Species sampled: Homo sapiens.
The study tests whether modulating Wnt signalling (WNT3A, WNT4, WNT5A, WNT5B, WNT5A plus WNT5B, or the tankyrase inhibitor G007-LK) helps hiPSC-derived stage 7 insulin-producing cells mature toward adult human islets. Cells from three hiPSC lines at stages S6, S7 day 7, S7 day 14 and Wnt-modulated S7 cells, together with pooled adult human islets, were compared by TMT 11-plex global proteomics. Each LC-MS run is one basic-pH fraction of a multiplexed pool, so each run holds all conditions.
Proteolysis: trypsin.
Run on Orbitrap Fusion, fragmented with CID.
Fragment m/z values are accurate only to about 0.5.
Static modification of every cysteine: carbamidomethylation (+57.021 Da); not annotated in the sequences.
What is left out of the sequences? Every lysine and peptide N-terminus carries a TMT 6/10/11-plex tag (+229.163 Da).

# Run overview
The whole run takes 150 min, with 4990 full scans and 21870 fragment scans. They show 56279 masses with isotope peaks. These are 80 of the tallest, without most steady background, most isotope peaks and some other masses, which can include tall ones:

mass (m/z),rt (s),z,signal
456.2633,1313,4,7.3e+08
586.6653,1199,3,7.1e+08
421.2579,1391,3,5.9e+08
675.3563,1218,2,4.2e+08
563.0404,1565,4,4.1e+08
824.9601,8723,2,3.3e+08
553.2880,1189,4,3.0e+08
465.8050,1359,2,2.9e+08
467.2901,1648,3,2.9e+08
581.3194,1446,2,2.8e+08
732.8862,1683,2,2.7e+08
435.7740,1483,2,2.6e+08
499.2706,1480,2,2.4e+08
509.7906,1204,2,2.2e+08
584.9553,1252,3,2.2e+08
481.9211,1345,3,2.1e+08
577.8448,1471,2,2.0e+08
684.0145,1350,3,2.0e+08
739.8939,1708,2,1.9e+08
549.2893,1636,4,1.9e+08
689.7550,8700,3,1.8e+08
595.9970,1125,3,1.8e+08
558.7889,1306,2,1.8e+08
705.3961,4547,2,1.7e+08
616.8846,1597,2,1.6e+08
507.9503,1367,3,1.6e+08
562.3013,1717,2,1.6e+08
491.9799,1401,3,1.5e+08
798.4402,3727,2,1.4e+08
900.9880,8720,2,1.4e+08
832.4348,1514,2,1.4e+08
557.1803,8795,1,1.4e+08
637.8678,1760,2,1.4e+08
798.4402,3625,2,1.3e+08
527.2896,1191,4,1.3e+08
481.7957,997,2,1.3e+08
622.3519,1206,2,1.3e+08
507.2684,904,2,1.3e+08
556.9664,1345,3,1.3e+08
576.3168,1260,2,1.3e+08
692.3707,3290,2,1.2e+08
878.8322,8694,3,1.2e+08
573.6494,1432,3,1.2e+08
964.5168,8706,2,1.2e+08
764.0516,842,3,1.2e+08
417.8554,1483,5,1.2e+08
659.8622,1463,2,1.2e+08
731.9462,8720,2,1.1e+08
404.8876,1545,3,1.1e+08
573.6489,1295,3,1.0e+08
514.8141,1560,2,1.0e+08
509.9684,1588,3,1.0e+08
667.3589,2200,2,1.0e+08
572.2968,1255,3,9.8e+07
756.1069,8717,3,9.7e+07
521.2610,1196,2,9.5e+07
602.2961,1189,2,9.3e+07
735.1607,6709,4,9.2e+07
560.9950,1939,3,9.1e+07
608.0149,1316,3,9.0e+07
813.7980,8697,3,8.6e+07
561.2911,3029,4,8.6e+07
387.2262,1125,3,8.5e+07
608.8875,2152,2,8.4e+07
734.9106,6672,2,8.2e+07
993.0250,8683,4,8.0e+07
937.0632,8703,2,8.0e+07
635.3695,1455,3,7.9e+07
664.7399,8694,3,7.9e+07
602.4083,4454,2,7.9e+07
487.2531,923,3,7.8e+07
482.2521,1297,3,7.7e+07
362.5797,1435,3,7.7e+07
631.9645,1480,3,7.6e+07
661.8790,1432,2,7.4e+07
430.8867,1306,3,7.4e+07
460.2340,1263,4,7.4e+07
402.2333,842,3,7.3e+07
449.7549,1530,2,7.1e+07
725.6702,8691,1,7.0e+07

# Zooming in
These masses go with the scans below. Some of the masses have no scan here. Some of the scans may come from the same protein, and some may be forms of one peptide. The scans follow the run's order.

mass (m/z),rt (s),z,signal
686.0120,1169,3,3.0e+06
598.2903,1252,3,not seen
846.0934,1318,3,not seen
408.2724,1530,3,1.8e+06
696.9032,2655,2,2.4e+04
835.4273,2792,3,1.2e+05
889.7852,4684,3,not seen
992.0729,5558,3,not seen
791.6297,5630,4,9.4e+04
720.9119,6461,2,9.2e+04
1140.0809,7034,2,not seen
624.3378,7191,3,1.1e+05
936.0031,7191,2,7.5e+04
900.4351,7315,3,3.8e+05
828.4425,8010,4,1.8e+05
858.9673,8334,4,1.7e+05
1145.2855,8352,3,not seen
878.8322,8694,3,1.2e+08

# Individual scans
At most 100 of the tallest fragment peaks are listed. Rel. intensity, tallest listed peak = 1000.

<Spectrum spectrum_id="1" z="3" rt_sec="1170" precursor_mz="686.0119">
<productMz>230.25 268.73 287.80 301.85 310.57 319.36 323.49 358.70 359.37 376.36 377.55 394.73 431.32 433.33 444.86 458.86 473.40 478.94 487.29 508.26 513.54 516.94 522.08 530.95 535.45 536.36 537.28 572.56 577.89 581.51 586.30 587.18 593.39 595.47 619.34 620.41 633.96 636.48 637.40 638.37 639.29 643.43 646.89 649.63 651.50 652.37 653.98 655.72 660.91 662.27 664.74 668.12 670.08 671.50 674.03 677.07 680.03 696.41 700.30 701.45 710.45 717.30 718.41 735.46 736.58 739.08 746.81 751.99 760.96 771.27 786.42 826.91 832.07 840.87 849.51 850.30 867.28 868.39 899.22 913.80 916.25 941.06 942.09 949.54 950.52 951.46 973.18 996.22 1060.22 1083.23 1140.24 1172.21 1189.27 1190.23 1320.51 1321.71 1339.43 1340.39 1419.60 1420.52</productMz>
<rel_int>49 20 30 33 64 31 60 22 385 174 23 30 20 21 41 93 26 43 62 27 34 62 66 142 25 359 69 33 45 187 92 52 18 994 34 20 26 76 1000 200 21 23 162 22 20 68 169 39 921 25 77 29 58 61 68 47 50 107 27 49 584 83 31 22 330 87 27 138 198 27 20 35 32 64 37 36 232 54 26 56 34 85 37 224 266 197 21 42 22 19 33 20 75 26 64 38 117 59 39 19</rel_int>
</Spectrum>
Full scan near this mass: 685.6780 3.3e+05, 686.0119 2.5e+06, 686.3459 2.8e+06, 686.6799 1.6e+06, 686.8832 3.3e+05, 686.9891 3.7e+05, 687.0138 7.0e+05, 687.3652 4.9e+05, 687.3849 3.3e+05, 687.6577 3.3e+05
Best match: SREDAQGSEMVTCK (very high, 99%)
From: Gigaxonin (GAN, Q9H2C0)
Fragment annotation: 359.37 -> b4^2 | 376.36 -> y1 | 377.55 -> y1 13C | 458.86 -> b6^2 | 473.40 -> b2 | 487.29 -> b7^2 | 530.95 -> b8^2 | 536.36 -> y2 | 537.28 -> y2 13C | 586.30 -> b9-H2O^2 | 595.47 -> b9^2 | 619.34 -> y3-H2O | 637.40 -> y3 | 638.37 -> y3 13C | 660.91 -> b10^2 | 710.45 -> b11^2 | 717.30 -> b4 | 736.58 -> y4 | 751.99 -> b12-H2O^2 | 760.96 -> b12^2 | 849.51 -> y5-H2O | 867.28 -> y5 | 868.39 -> y5 13C | 1320.51 -> b10 | 1419.60 -> b11 | 1420.52 -> b11 13C

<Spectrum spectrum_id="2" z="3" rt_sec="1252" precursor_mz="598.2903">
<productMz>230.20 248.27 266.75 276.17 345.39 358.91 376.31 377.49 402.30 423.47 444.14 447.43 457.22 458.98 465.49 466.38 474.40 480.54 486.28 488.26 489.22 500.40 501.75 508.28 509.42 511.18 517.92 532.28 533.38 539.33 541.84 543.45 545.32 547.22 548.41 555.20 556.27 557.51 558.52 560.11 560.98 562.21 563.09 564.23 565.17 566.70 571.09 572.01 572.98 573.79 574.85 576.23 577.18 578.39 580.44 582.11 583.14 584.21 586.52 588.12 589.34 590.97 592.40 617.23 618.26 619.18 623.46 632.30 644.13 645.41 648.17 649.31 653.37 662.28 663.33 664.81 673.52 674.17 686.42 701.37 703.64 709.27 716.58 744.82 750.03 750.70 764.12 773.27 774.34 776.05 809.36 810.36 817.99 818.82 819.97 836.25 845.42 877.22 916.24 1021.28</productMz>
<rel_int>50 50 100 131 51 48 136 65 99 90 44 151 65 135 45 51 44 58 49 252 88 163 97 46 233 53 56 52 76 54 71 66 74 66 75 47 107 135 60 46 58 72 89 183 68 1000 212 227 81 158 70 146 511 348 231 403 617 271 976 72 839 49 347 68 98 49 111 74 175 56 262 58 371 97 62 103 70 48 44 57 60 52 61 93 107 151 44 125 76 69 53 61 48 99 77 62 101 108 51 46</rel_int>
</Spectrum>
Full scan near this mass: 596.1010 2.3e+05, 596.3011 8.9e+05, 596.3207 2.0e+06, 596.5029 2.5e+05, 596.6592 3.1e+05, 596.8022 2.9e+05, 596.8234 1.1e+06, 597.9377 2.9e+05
Best match: QVVCEATQCPDTR (high, 85%)
From: Importin subunit beta-1 (KPNB1, Q14974)
Fragment annotation: 276.17 -> y2 | 457.22 -> b2 | 458.98 -> b6^2 | 488.26 -> y4 | 489.22 -> y4 13C | 500.40 -> b7-H2O^2 | 509.42 -> b7^2 | 556.27 -> b3 | 573.79 -> b8^2 | 592.40 -> precursor-H2O^3 | 648.17 -> y5 | 649.31 -> y5 13C | 653.37 -> b9^2 | 845.42 -> b5 | 877.22 -> y7

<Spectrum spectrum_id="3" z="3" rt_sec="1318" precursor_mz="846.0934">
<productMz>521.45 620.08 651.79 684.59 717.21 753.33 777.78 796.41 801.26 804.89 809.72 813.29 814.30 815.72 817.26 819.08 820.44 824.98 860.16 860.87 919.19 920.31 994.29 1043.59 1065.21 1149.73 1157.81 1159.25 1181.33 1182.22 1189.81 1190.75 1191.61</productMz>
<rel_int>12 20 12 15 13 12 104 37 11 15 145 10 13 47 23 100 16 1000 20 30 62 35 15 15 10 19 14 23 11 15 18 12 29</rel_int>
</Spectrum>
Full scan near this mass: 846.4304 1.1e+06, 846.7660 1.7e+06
Best match: NSGTQSDGEEKQPGLVM(ox)ER (high, 90%)
From: LLGL scribble cell polarity complex component 2 (LLGL2, Q6P1M3)
Fragment annotation: 796.41 -> b11^2 | 809.72 -> y12^2 | 817.26 -> y7 | 860.87 -> b12^2 | 919.19 -> b7 | 920.31 -> b7 13C

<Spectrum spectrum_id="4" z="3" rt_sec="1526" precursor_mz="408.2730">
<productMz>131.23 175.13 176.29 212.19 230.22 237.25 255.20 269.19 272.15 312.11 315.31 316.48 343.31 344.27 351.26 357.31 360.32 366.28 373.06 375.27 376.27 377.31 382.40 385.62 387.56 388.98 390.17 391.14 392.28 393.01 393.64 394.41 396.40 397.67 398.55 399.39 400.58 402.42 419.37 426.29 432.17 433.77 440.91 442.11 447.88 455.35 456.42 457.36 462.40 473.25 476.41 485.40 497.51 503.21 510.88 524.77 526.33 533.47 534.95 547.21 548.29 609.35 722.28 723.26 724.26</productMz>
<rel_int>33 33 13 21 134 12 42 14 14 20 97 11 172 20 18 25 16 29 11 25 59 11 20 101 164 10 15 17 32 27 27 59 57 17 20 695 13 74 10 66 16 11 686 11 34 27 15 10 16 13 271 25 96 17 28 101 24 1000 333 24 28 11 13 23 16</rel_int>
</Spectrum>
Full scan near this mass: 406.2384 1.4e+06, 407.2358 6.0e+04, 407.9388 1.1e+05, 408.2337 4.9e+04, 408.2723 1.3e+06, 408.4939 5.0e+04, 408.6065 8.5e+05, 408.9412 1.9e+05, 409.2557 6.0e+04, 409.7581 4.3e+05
Best match: IPKPGPR (high, 90%)
From: NADH dehydrogenase [ubiquinone] flavoprotein 2, mitochondrial (NDUFV2, P19404)
Fragment annotation: 175.13 -> y1 | 255.20 -> y2-NH3 | 315.31 -> a1 | 343.31 -> b1 | 392.28 -> y5^2 | 399.39 -> b3^2 | 426.29 -> y4 | 440.91 -> y6^2 | 447.88 -> b4^2 | 476.41 -> b5^2 | 524.77 -> b6^2

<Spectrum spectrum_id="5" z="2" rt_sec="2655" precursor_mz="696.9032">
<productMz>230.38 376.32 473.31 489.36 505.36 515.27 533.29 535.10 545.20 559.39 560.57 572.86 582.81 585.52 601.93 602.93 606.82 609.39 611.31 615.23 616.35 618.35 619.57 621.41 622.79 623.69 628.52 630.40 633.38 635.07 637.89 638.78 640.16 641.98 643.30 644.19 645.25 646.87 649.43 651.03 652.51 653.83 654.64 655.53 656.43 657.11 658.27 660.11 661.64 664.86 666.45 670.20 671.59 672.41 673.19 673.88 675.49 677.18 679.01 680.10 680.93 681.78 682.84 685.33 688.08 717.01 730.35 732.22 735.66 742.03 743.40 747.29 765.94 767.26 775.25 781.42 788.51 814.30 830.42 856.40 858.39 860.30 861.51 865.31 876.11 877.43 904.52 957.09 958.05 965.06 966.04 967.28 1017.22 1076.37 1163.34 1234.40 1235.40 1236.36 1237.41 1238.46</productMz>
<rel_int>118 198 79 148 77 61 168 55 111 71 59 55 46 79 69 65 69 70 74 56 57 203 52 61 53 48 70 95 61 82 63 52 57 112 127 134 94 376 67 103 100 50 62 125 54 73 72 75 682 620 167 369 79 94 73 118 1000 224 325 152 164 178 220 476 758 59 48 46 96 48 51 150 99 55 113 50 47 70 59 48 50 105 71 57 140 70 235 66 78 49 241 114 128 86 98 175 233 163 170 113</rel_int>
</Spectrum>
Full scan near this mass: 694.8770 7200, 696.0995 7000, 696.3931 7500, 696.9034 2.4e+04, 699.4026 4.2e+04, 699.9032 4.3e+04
Best match: SSEIEELK (high, 90%)
From: Pericentrin (PCNT, O95613)
Fragment annotation: 376.32 -> y1 | 489.36 -> y2 | 505.36 -> a3 | 515.27 -> b3-H2O | 533.29 -> b3 | 618.35 -> y3 | 688.08 -> precursor-H2O^2 | 730.35 -> y4-NH3 | 904.52 -> b6

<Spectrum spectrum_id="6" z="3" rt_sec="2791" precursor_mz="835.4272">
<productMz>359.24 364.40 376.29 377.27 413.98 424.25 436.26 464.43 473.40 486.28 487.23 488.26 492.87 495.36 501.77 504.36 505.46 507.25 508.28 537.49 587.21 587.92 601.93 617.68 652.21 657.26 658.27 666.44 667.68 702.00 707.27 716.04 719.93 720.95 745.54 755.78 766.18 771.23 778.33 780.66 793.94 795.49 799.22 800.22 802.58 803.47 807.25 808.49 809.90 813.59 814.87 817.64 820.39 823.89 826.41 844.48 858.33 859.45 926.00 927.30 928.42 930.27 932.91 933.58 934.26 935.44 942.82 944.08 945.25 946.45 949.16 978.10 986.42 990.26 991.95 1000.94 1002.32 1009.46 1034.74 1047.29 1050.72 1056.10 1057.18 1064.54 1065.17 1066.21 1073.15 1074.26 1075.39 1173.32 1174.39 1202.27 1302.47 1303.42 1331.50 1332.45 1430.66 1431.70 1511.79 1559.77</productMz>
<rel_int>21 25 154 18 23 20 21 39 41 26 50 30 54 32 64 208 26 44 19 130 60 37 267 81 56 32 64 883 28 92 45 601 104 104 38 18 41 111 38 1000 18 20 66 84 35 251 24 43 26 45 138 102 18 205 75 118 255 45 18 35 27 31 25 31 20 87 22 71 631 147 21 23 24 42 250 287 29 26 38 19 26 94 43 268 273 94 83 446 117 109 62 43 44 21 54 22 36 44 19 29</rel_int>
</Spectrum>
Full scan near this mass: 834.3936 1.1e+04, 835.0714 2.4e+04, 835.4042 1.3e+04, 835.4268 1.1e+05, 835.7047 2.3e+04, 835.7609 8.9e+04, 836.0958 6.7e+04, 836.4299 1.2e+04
Best match: GHAYSVTGAEEVESN(-nh3)GSLQK (moderate, 70%)
From: Calpain-2 catalytic subunit (CAPN2, P17655), if the peptide is right
Fragment annotation: 376.29 -> y1 | 377.27 -> y1 13C | 424.25 -> b2 | 504.36 -> y2 | 505.46 -> y2 13C | 537.49 -> b9^2 or y8^2 | 601.93 -> b10^2 | 658.27 -> b4 | 666.44 -> b11^2 | 716.04 -> y11^2 or b12^2 | 771.23 -> b13-H2O^2 or y13-H2O^2 | 780.66 -> y13^2 or b13^2 | 814.87 -> b14-H2O^2 | 823.89 -> b14^2 | 844.48 -> b6 | 858.33 -> y6 | 859.45 -> y6 13C | 935.44 -> b17-H2O^2 | 945.25 -> y7 or b7 | 991.95 -> b18-H2O^2 | 1000.94 -> b18^2 | 1002.32 -> b8 | 1065.17 -> b19^2 | 1073.15 -> b9 | 1074.26 -> y8 | 1075.39 -> y8 13C | 1173.32 -> y9 | 1174.39 -> y9 13C | 1302.47 -> y10 | 1303.42 -> y10 13C | 1331.50 -> b11 | 1332.45 -> b11 13C | 1430.66 -> b12 | 1431.70 -> y11

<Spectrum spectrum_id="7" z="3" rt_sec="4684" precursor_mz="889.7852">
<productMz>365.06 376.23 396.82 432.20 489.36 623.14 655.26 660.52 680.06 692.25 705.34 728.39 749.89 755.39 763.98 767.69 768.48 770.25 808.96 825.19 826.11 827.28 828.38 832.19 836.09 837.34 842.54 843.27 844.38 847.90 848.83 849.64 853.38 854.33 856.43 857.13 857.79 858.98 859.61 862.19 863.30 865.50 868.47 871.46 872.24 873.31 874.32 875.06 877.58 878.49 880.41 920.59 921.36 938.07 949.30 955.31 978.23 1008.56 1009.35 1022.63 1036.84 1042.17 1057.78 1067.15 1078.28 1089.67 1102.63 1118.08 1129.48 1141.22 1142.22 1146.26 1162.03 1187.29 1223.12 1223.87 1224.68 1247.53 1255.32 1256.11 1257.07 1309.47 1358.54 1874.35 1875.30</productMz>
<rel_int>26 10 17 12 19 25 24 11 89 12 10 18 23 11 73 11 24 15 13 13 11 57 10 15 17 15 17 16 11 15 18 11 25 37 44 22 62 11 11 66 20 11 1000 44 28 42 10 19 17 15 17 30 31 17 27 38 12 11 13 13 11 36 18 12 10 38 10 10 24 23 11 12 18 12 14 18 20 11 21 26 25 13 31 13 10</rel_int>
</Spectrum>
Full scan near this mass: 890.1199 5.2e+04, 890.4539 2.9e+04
Best match: KGCGYYGNPAWQGFCSK (very high, 99%)
From: Rab5 GDP/GTP exchange factor (RABGEF1, Q9UJ41)
Fragment annotation: 623.14 -> y3 | 655.26 -> y9^2 | 680.06 -> b8^2 | 763.98 -> b10^2 | 827.28 -> y5 | 828.38 -> y5 13C | 857.13 -> b11^2 | 921.36 -> b12^2 | 949.30 -> b13^2 | 955.31 -> y6 | 1358.54 -> b8

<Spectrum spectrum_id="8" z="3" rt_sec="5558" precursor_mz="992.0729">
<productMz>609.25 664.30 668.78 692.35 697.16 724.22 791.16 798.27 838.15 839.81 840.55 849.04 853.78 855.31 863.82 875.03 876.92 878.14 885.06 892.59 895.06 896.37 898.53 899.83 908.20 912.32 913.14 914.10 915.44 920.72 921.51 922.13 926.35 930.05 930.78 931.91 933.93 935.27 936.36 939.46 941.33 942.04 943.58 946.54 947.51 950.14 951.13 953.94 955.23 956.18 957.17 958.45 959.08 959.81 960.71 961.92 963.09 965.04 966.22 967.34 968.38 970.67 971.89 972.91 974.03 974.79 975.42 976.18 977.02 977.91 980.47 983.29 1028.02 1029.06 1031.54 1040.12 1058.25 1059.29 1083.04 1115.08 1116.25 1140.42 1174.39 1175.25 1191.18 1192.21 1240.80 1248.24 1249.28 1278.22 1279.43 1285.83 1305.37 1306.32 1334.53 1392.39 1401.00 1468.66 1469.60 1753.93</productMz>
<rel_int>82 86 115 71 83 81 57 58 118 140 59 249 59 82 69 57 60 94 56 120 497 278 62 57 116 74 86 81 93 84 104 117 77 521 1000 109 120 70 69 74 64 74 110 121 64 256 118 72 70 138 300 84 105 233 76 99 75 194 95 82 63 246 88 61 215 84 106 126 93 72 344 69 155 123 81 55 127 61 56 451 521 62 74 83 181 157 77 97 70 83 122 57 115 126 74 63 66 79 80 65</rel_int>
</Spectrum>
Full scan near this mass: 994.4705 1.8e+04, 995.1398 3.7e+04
Best match: GSYGGFDDYGGYNNYGYGNDGFDDR (very high, 99%)
From: Isoform 2 of Heterogeneous nuclear ribonucleoprotein H3 (HNRNPH3, P31942-2)
Fragment annotation: 724.22 -> y6 | 798.27 -> b6 | 838.15 -> y7 | 839.81 -> b14-H2O^2 | 849.04 -> b14^2 | 863.82 -> y15^2 | 878.14 -> y8-NH3 | 892.59 -> y16^2 | 895.06 -> y8 | 913.14 -> b7 | 930.78 -> b15^2 | 959.08 -> b16^2 | 974.03 -> y17^2 | 1028.02 -> b8 | 1029.06 -> b8 13C | 1058.25 -> y9 | 1059.29 -> y9 13C | 1115.08 -> y10 | 1191.18 -> b9 | 1192.21 -> b9 13C | 1248.24 -> b10 | 1249.28 -> b10 13C | 1278.22 -> y11 | 1305.37 -> b11 | 1392.39 -> y12

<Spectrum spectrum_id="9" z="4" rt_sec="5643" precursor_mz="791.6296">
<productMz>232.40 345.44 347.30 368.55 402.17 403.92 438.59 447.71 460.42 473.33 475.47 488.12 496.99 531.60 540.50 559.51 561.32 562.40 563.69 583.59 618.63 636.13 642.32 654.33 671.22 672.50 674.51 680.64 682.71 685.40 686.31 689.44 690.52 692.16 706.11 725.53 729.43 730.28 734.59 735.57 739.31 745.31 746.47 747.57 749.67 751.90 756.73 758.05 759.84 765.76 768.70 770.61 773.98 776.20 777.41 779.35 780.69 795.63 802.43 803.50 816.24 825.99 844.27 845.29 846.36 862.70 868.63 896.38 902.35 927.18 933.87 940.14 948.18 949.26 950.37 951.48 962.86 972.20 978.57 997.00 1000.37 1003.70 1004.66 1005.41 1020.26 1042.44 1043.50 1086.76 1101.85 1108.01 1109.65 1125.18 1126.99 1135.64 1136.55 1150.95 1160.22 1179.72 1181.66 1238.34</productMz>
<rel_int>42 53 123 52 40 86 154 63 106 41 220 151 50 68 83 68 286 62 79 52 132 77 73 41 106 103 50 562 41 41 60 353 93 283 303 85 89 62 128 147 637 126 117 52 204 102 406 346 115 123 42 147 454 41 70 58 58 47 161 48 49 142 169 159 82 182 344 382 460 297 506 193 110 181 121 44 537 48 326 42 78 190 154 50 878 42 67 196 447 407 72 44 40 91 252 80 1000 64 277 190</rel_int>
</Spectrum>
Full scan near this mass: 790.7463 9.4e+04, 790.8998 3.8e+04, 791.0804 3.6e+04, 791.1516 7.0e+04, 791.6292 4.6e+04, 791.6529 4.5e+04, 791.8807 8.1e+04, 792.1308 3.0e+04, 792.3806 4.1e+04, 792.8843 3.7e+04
Best match: HPDGVASVSFRDPEEADYCIQTLDGR (very high, 99%)
From: 17S U2 SnRNP complex component HTATSF1 (HTATSF1, O43719)
Fragment annotation: 232.40 -> y2 | 345.44 -> y6^2 | 347.30 -> y3 | 403.92 -> b6^2 | 460.42 -> y4 | 496.99 -> b8^2 | 540.50 -> b9^2 | 561.32 -> y5 | 562.40 -> y5 13C | 618.63 -> b15^3 | 680.64 -> b17^3 | 689.44 -> y6 | 690.52 -> y6 13C | 692.16 -> b11^2 | 735.57 -> b5 | 749.67 -> b12^2 | 758.05 -> y19^3 | 802.43 -> y7 | 803.50 -> y7 13C | 862.70 -> b14^2 or y23^3 | 868.63 -> b21^3 | 902.35 -> b22^3 | 927.18 -> b15^2 | 940.14 -> b23^3 | 962.86 -> b16^2 | 978.57 -> b24^3 | 1020.26 -> b17^2 | 1086.76 -> y18^2 | 1101.85 -> b18^2 | 1179.72 -> y20^2 | 1181.66 -> b19^2 | 1238.34 -> b20^2

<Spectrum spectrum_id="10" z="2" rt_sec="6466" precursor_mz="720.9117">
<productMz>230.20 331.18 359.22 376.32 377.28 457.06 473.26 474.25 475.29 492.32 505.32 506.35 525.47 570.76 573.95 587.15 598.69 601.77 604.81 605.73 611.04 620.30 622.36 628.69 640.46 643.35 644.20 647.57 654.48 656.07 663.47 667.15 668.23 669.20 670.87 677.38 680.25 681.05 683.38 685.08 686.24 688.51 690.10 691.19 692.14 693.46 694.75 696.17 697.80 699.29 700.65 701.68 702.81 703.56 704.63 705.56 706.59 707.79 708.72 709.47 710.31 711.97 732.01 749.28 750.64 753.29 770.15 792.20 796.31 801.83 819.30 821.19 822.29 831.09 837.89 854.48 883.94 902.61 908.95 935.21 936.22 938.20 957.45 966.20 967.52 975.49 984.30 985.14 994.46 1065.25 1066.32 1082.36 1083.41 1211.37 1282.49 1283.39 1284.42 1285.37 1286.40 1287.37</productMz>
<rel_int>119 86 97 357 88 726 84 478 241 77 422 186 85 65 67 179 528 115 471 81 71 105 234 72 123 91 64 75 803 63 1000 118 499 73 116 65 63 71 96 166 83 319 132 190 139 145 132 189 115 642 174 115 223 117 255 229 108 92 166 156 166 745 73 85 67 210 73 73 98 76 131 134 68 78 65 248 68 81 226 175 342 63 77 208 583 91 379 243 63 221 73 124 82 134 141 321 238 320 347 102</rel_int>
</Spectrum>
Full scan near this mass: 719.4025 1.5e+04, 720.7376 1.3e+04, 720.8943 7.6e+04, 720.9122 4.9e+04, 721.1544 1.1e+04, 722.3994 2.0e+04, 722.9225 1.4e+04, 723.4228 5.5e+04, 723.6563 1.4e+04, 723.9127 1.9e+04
Best match: EDLTMFVK (very high, 99%)
From: Prolyl 3-hydroxylase 2 (P3H2, Q8IVL5)
Fragment annotation: 331.18 -> a1 | 359.22 -> b1 | 376.32 -> y1 | 377.28 -> y1 13C | 474.25 -> b2 | 475.29 -> y2 | 622.36 -> y3 | 711.97 -> precursor-H2O^2 | 753.29 -> y4 | 819.30 -> b5 | 854.48 -> y5 | 967.52 -> y6

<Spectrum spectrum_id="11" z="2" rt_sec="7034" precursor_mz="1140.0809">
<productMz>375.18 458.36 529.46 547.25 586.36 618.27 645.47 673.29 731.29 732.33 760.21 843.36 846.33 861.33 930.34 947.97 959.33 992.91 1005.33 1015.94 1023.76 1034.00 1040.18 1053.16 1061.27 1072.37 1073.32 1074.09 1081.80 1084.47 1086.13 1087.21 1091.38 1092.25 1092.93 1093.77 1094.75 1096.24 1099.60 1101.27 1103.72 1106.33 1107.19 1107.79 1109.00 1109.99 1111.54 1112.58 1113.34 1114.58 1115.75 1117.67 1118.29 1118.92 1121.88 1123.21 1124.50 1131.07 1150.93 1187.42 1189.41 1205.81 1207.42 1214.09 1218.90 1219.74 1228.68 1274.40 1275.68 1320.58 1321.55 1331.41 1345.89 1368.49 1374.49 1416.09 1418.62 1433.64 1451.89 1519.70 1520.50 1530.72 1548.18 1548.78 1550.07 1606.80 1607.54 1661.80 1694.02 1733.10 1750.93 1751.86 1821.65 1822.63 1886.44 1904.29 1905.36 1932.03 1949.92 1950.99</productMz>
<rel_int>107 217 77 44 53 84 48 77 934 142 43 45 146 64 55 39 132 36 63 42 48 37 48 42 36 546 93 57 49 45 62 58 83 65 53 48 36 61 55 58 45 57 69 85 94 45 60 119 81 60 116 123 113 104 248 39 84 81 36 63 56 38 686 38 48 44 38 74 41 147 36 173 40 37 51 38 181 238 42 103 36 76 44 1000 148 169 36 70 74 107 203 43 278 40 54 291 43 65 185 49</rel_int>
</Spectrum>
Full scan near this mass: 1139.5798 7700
Best match: VEAGSSTSGSDIIDLAGDTVR (very high, 99%)
From: Calpain-15 (CAPN15, O75808)
Fragment annotation: 375.18 -> y3 | 458.36 -> b2 | 547.25 -> y5 | 586.36 -> b4 | 618.27 -> y6 | 673.29 -> b5 | 731.29 -> y7 | 843.36 -> b7-H2O | 846.33 -> y8 | 861.33 -> b7 | 930.34 -> b8-H2O | 959.33 -> y9 | 1005.33 -> b9 | 1072.37 -> y10 | 1073.32 -> y10 13C | 1131.07 -> precursor-H2O^2 | 1187.42 -> y11 | 1189.41 -> b11-H2O | 1207.42 -> b11 | 1320.58 -> b12 | 1321.55 -> b12 13C | 1331.41 -> y13 | 1418.62 -> y14 | 1433.64 -> b13 | 1519.70 -> y15 | 1530.72 -> b14-H2O | 1548.78 -> b14 | 1606.80 -> y16 | 1661.80 -> b15 | 1750.93 -> y18 | 1751.86 -> y18 13C | 1821.65 -> y19 | 1822.63 -> y19 13C

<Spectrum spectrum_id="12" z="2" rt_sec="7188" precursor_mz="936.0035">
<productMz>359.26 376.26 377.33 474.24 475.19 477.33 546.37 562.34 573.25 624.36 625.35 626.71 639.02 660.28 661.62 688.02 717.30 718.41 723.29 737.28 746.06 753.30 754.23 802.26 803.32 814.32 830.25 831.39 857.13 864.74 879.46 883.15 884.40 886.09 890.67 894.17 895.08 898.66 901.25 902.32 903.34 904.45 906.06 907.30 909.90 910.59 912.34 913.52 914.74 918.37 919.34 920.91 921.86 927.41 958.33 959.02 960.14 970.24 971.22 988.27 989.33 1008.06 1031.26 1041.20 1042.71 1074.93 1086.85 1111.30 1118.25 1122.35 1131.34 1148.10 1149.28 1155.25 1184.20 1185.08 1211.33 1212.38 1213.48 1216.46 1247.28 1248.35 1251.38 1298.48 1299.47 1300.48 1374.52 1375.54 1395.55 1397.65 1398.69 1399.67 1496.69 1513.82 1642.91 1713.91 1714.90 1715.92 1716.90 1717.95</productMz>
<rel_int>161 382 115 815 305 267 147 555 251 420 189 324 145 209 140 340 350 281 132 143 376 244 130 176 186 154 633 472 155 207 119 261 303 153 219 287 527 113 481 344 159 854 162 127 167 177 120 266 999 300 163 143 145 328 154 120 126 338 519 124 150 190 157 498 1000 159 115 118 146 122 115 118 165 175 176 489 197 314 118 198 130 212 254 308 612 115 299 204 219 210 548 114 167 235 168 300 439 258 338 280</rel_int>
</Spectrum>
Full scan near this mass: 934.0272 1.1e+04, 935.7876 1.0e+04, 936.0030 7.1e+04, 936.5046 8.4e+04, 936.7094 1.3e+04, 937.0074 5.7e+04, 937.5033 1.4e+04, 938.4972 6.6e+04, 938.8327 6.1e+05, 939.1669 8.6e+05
Best match: EDVSGIASCVFTK (very high, 99%)
From: LLGL scribble cell polarity complex component 2 (LLGL2, Q6P1M3)
Fragment annotation: 359.26 -> b1 or y1-NH3 | 376.26 -> y1 | 377.33 -> y1 13C | 474.24 -> b2 | 475.19 -> b2 13C | 477.33 -> y2 | 573.25 -> b3 | 624.36 -> y3 | 625.35 -> y3 13C | 660.28 -> b4 | 717.30 -> b5 | 723.29 -> y4 | 830.25 -> b6 | 901.25 -> b7 | 902.32 -> b7 13C | 970.24 -> y6 | 988.27 -> b8 | 1041.20 -> y7 | 1298.48 -> y10 | 1397.65 -> y11

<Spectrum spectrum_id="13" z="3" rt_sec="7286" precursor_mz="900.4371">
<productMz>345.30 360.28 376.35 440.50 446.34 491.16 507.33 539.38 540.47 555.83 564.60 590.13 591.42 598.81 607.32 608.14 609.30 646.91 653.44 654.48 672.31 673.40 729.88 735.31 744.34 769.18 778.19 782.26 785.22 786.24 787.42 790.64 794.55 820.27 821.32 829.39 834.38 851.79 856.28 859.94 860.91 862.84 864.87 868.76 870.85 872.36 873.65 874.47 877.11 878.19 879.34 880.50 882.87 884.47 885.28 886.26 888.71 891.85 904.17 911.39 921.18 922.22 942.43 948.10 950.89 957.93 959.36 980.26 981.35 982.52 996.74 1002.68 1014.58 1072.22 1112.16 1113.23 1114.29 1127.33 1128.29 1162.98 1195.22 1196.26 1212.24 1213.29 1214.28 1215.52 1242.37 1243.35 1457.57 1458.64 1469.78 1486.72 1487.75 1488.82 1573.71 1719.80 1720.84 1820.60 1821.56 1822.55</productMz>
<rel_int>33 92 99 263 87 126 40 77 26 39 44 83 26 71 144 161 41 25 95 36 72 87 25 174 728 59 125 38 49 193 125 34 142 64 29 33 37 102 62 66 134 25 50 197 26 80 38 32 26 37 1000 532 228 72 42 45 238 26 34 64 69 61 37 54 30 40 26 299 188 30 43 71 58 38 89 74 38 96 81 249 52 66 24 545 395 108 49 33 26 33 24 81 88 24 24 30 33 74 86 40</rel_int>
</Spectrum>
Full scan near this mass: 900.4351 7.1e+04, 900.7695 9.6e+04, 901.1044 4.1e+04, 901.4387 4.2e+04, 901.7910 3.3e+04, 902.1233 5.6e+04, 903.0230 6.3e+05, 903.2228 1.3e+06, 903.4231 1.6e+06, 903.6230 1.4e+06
Best match: DTPENNPDTPFDFTPENYK (very high, 99%)
From: NADH dehydrogenase [ubiquinone] flavoprotein 2, mitochondrial (NDUFV2, P19404)
Fragment annotation: 376.35 -> y1 | 440.50 -> y5^2 | 607.32 -> b9^2 | 653.44 -> y3 | 654.48 -> y3 13C | 672.31 -> b4 | 735.31 -> y10-NH3^2 or y10-H2O^2 | 744.34 -> y10^2 | 769.18 -> b5-NH3 | 778.19 -> b12-H2O^2 or b12-NH3^2 | 782.26 -> y4 | 786.24 -> b5 | 787.42 -> b5 13C | 794.55 -> y11^2 | 851.79 -> y12^2 | 879.34 -> y5 | 880.50 -> y5 13C | 959.36 -> b15^2 | 980.26 -> y6 | 981.35 -> y6 13C | 1112.16 -> b8 | 1113.23 -> b8 13C | 1127.33 -> y7 or y17^2 | 1162.98 -> b18^2 | 1213.29 -> b9 | 1214.28 -> b9 13C | 1242.37 -> y8 | 1243.35 -> y8 13C | 1457.57 -> b11 | 1486.72 -> y10 | 1487.75 -> y10 13C | 1820.60 -> b14 | 1821.56 -> b14 13C

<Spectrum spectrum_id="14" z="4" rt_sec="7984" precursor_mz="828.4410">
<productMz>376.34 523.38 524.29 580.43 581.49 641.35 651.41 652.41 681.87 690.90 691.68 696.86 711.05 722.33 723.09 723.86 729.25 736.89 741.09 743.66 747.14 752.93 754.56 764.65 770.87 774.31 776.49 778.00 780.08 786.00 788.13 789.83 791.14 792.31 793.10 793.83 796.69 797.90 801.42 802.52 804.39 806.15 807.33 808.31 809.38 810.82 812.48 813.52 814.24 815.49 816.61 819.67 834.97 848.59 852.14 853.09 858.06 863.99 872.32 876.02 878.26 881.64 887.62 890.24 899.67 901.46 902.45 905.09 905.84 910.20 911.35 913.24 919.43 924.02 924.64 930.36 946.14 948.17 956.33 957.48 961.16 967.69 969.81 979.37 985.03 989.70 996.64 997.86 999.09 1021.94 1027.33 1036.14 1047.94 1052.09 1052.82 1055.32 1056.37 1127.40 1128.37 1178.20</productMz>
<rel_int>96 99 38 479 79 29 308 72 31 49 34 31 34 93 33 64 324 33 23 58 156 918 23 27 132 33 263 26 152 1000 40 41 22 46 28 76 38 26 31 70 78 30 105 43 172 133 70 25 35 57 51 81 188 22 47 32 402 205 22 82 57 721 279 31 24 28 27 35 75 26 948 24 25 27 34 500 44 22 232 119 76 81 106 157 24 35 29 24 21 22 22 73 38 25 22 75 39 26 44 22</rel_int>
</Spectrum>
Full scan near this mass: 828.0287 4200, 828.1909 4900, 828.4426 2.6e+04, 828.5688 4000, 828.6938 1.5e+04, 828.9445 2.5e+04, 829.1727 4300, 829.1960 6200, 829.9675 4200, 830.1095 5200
Best match: no confident match

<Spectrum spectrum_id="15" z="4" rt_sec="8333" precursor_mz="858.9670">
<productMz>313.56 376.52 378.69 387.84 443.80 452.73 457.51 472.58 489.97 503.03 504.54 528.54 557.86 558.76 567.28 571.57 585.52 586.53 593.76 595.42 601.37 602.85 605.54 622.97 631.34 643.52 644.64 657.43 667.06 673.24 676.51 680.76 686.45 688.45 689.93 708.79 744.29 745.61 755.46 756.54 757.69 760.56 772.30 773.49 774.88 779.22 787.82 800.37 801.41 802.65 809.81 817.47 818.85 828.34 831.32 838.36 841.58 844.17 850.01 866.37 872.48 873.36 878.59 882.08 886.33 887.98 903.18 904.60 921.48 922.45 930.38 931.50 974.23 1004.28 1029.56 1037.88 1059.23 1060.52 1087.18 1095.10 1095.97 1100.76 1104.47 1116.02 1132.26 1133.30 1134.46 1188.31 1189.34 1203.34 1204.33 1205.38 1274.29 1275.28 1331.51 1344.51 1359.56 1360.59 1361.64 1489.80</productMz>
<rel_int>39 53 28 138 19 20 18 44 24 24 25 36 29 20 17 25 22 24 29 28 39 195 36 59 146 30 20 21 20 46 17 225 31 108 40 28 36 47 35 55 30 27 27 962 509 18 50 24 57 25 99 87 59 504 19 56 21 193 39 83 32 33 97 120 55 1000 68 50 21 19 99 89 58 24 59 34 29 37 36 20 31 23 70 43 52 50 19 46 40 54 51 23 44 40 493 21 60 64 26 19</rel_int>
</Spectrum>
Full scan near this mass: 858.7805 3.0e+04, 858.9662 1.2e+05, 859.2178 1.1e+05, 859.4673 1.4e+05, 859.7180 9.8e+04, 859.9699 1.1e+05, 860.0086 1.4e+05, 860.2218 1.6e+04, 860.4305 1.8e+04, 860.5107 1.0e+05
Best match: NIADLM(ox)TQAGVEELESENKIPATQK (very high, 99%)
From: Heat shock factor-binding protein 1 (HSBP1, O75506)
Fragment annotation: 680.76 -> b11^2 | 773.49 -> y5 | 809.81 -> b13^2 | 844.17 -> y19^3 | 866.37 -> b14^2 | 930.38 -> b15^2 | 1004.28 -> b7 | 1331.51 -> a11 | 1359.56 -> b11 | 1360.59 -> b11 13C

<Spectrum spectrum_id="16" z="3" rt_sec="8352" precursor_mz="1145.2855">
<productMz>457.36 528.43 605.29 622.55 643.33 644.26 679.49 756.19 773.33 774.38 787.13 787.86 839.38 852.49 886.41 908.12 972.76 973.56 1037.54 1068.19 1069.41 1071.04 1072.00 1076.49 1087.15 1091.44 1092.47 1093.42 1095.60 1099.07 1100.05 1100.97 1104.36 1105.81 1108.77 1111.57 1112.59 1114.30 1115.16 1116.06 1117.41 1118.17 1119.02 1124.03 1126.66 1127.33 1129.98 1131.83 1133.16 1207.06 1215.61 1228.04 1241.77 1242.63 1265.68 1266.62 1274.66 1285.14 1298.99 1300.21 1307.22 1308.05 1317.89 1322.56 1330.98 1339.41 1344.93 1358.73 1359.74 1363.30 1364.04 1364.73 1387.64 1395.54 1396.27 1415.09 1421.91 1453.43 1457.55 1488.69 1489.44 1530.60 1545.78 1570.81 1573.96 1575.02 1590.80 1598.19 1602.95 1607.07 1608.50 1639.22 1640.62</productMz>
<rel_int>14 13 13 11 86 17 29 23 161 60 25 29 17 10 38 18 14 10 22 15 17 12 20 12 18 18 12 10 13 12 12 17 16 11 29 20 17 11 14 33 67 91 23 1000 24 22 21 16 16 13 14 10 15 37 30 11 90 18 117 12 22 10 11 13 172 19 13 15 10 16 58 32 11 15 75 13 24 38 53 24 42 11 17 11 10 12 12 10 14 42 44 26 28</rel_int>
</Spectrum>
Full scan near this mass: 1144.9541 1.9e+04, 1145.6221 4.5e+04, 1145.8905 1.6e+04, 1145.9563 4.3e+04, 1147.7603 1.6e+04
Best match: NIADLM(ox)TQAGVEELESEN(deam)KIPATQK (high, 90%)
From: Heat shock factor-binding protein 1 (HSBP1, O75506)
Fragment annotation: 643.33 -> b4 | 644.26 -> b4 13C | 773.33 -> y5 | 774.38 -> y5 13C | 787.86 -> y10^2 | 1116.06 -> y16^2 | 1242.63 -> b10-H2O | 1265.68 -> b19-H2O^2 | 1274.66 -> b19^2 | 1396.27 -> y21^2 | 1488.69 -> b12 | 1489.44 -> y23^2

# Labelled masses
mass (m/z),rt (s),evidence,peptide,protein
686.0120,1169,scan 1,SREDAQGSEMVTCK,GAN
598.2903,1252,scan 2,QVVCEATQCPDTR,KPNB1
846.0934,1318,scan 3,NSGTQSDGEEKQPGLVM(ox)ER,LLGL2
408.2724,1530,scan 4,IPKPGPR,NDUFV2
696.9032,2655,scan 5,SSEIEELK,PCNT
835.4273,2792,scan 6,GHAYSVTGAEEVESN(-nh3)GSLQK (uncertain),"CAPN2, if the peptide is right"
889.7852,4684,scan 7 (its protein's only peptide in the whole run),KGCGYYGNPAWQGFCSK,RABGEF1 (rests on one peptide)
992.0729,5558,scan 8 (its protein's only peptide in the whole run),GSYGGFDDYGGYNNYGYGNDGFDDR,HNRNPH3 (rests on one peptide)
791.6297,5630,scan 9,HPDGVASVSFRDPEEADYCIQTLDGR,HTATSF1
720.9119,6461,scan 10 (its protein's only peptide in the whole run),EDLTMFVK,P3H2 (rests on one peptide)
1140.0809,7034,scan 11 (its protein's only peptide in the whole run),VEAGSSTSGSDIIDLAGDTVR,CAPN15 (rests on one peptide)
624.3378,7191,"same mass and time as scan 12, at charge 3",EDVSGIASCVFTK,LLGL2
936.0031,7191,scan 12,EDVSGIASCVFTK,LLGL2
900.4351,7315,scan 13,DTPENNPDTPFDFTPENYK,NDUFV2
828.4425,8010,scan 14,unassigned,-
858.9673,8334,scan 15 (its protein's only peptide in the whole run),NIADLM(ox)TQAGVEELESENKIPATQK,HSBP1 (rests on one peptide)
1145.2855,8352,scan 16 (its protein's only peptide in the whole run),NIADLM(ox)TQAGVEELESEN(deam)KIPATQK,HSBP1 (rests on one peptide)
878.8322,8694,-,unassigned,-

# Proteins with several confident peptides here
- Scans 3 and 12: 2 peptides of LLGL scribble cell polarity complex component 2 (LLGL2, Q6P1M3). These scans cover residues 893-905 and 960-978 of its 1020 residues.
- Scans 4 and 13: 2 peptides of NADH dehydrogenase [ubiquinone] flavoprotein 2, mitochondrial (NDUFV2, P19404). These scans cover residues 43-61 and 213-219 of its 249 residues.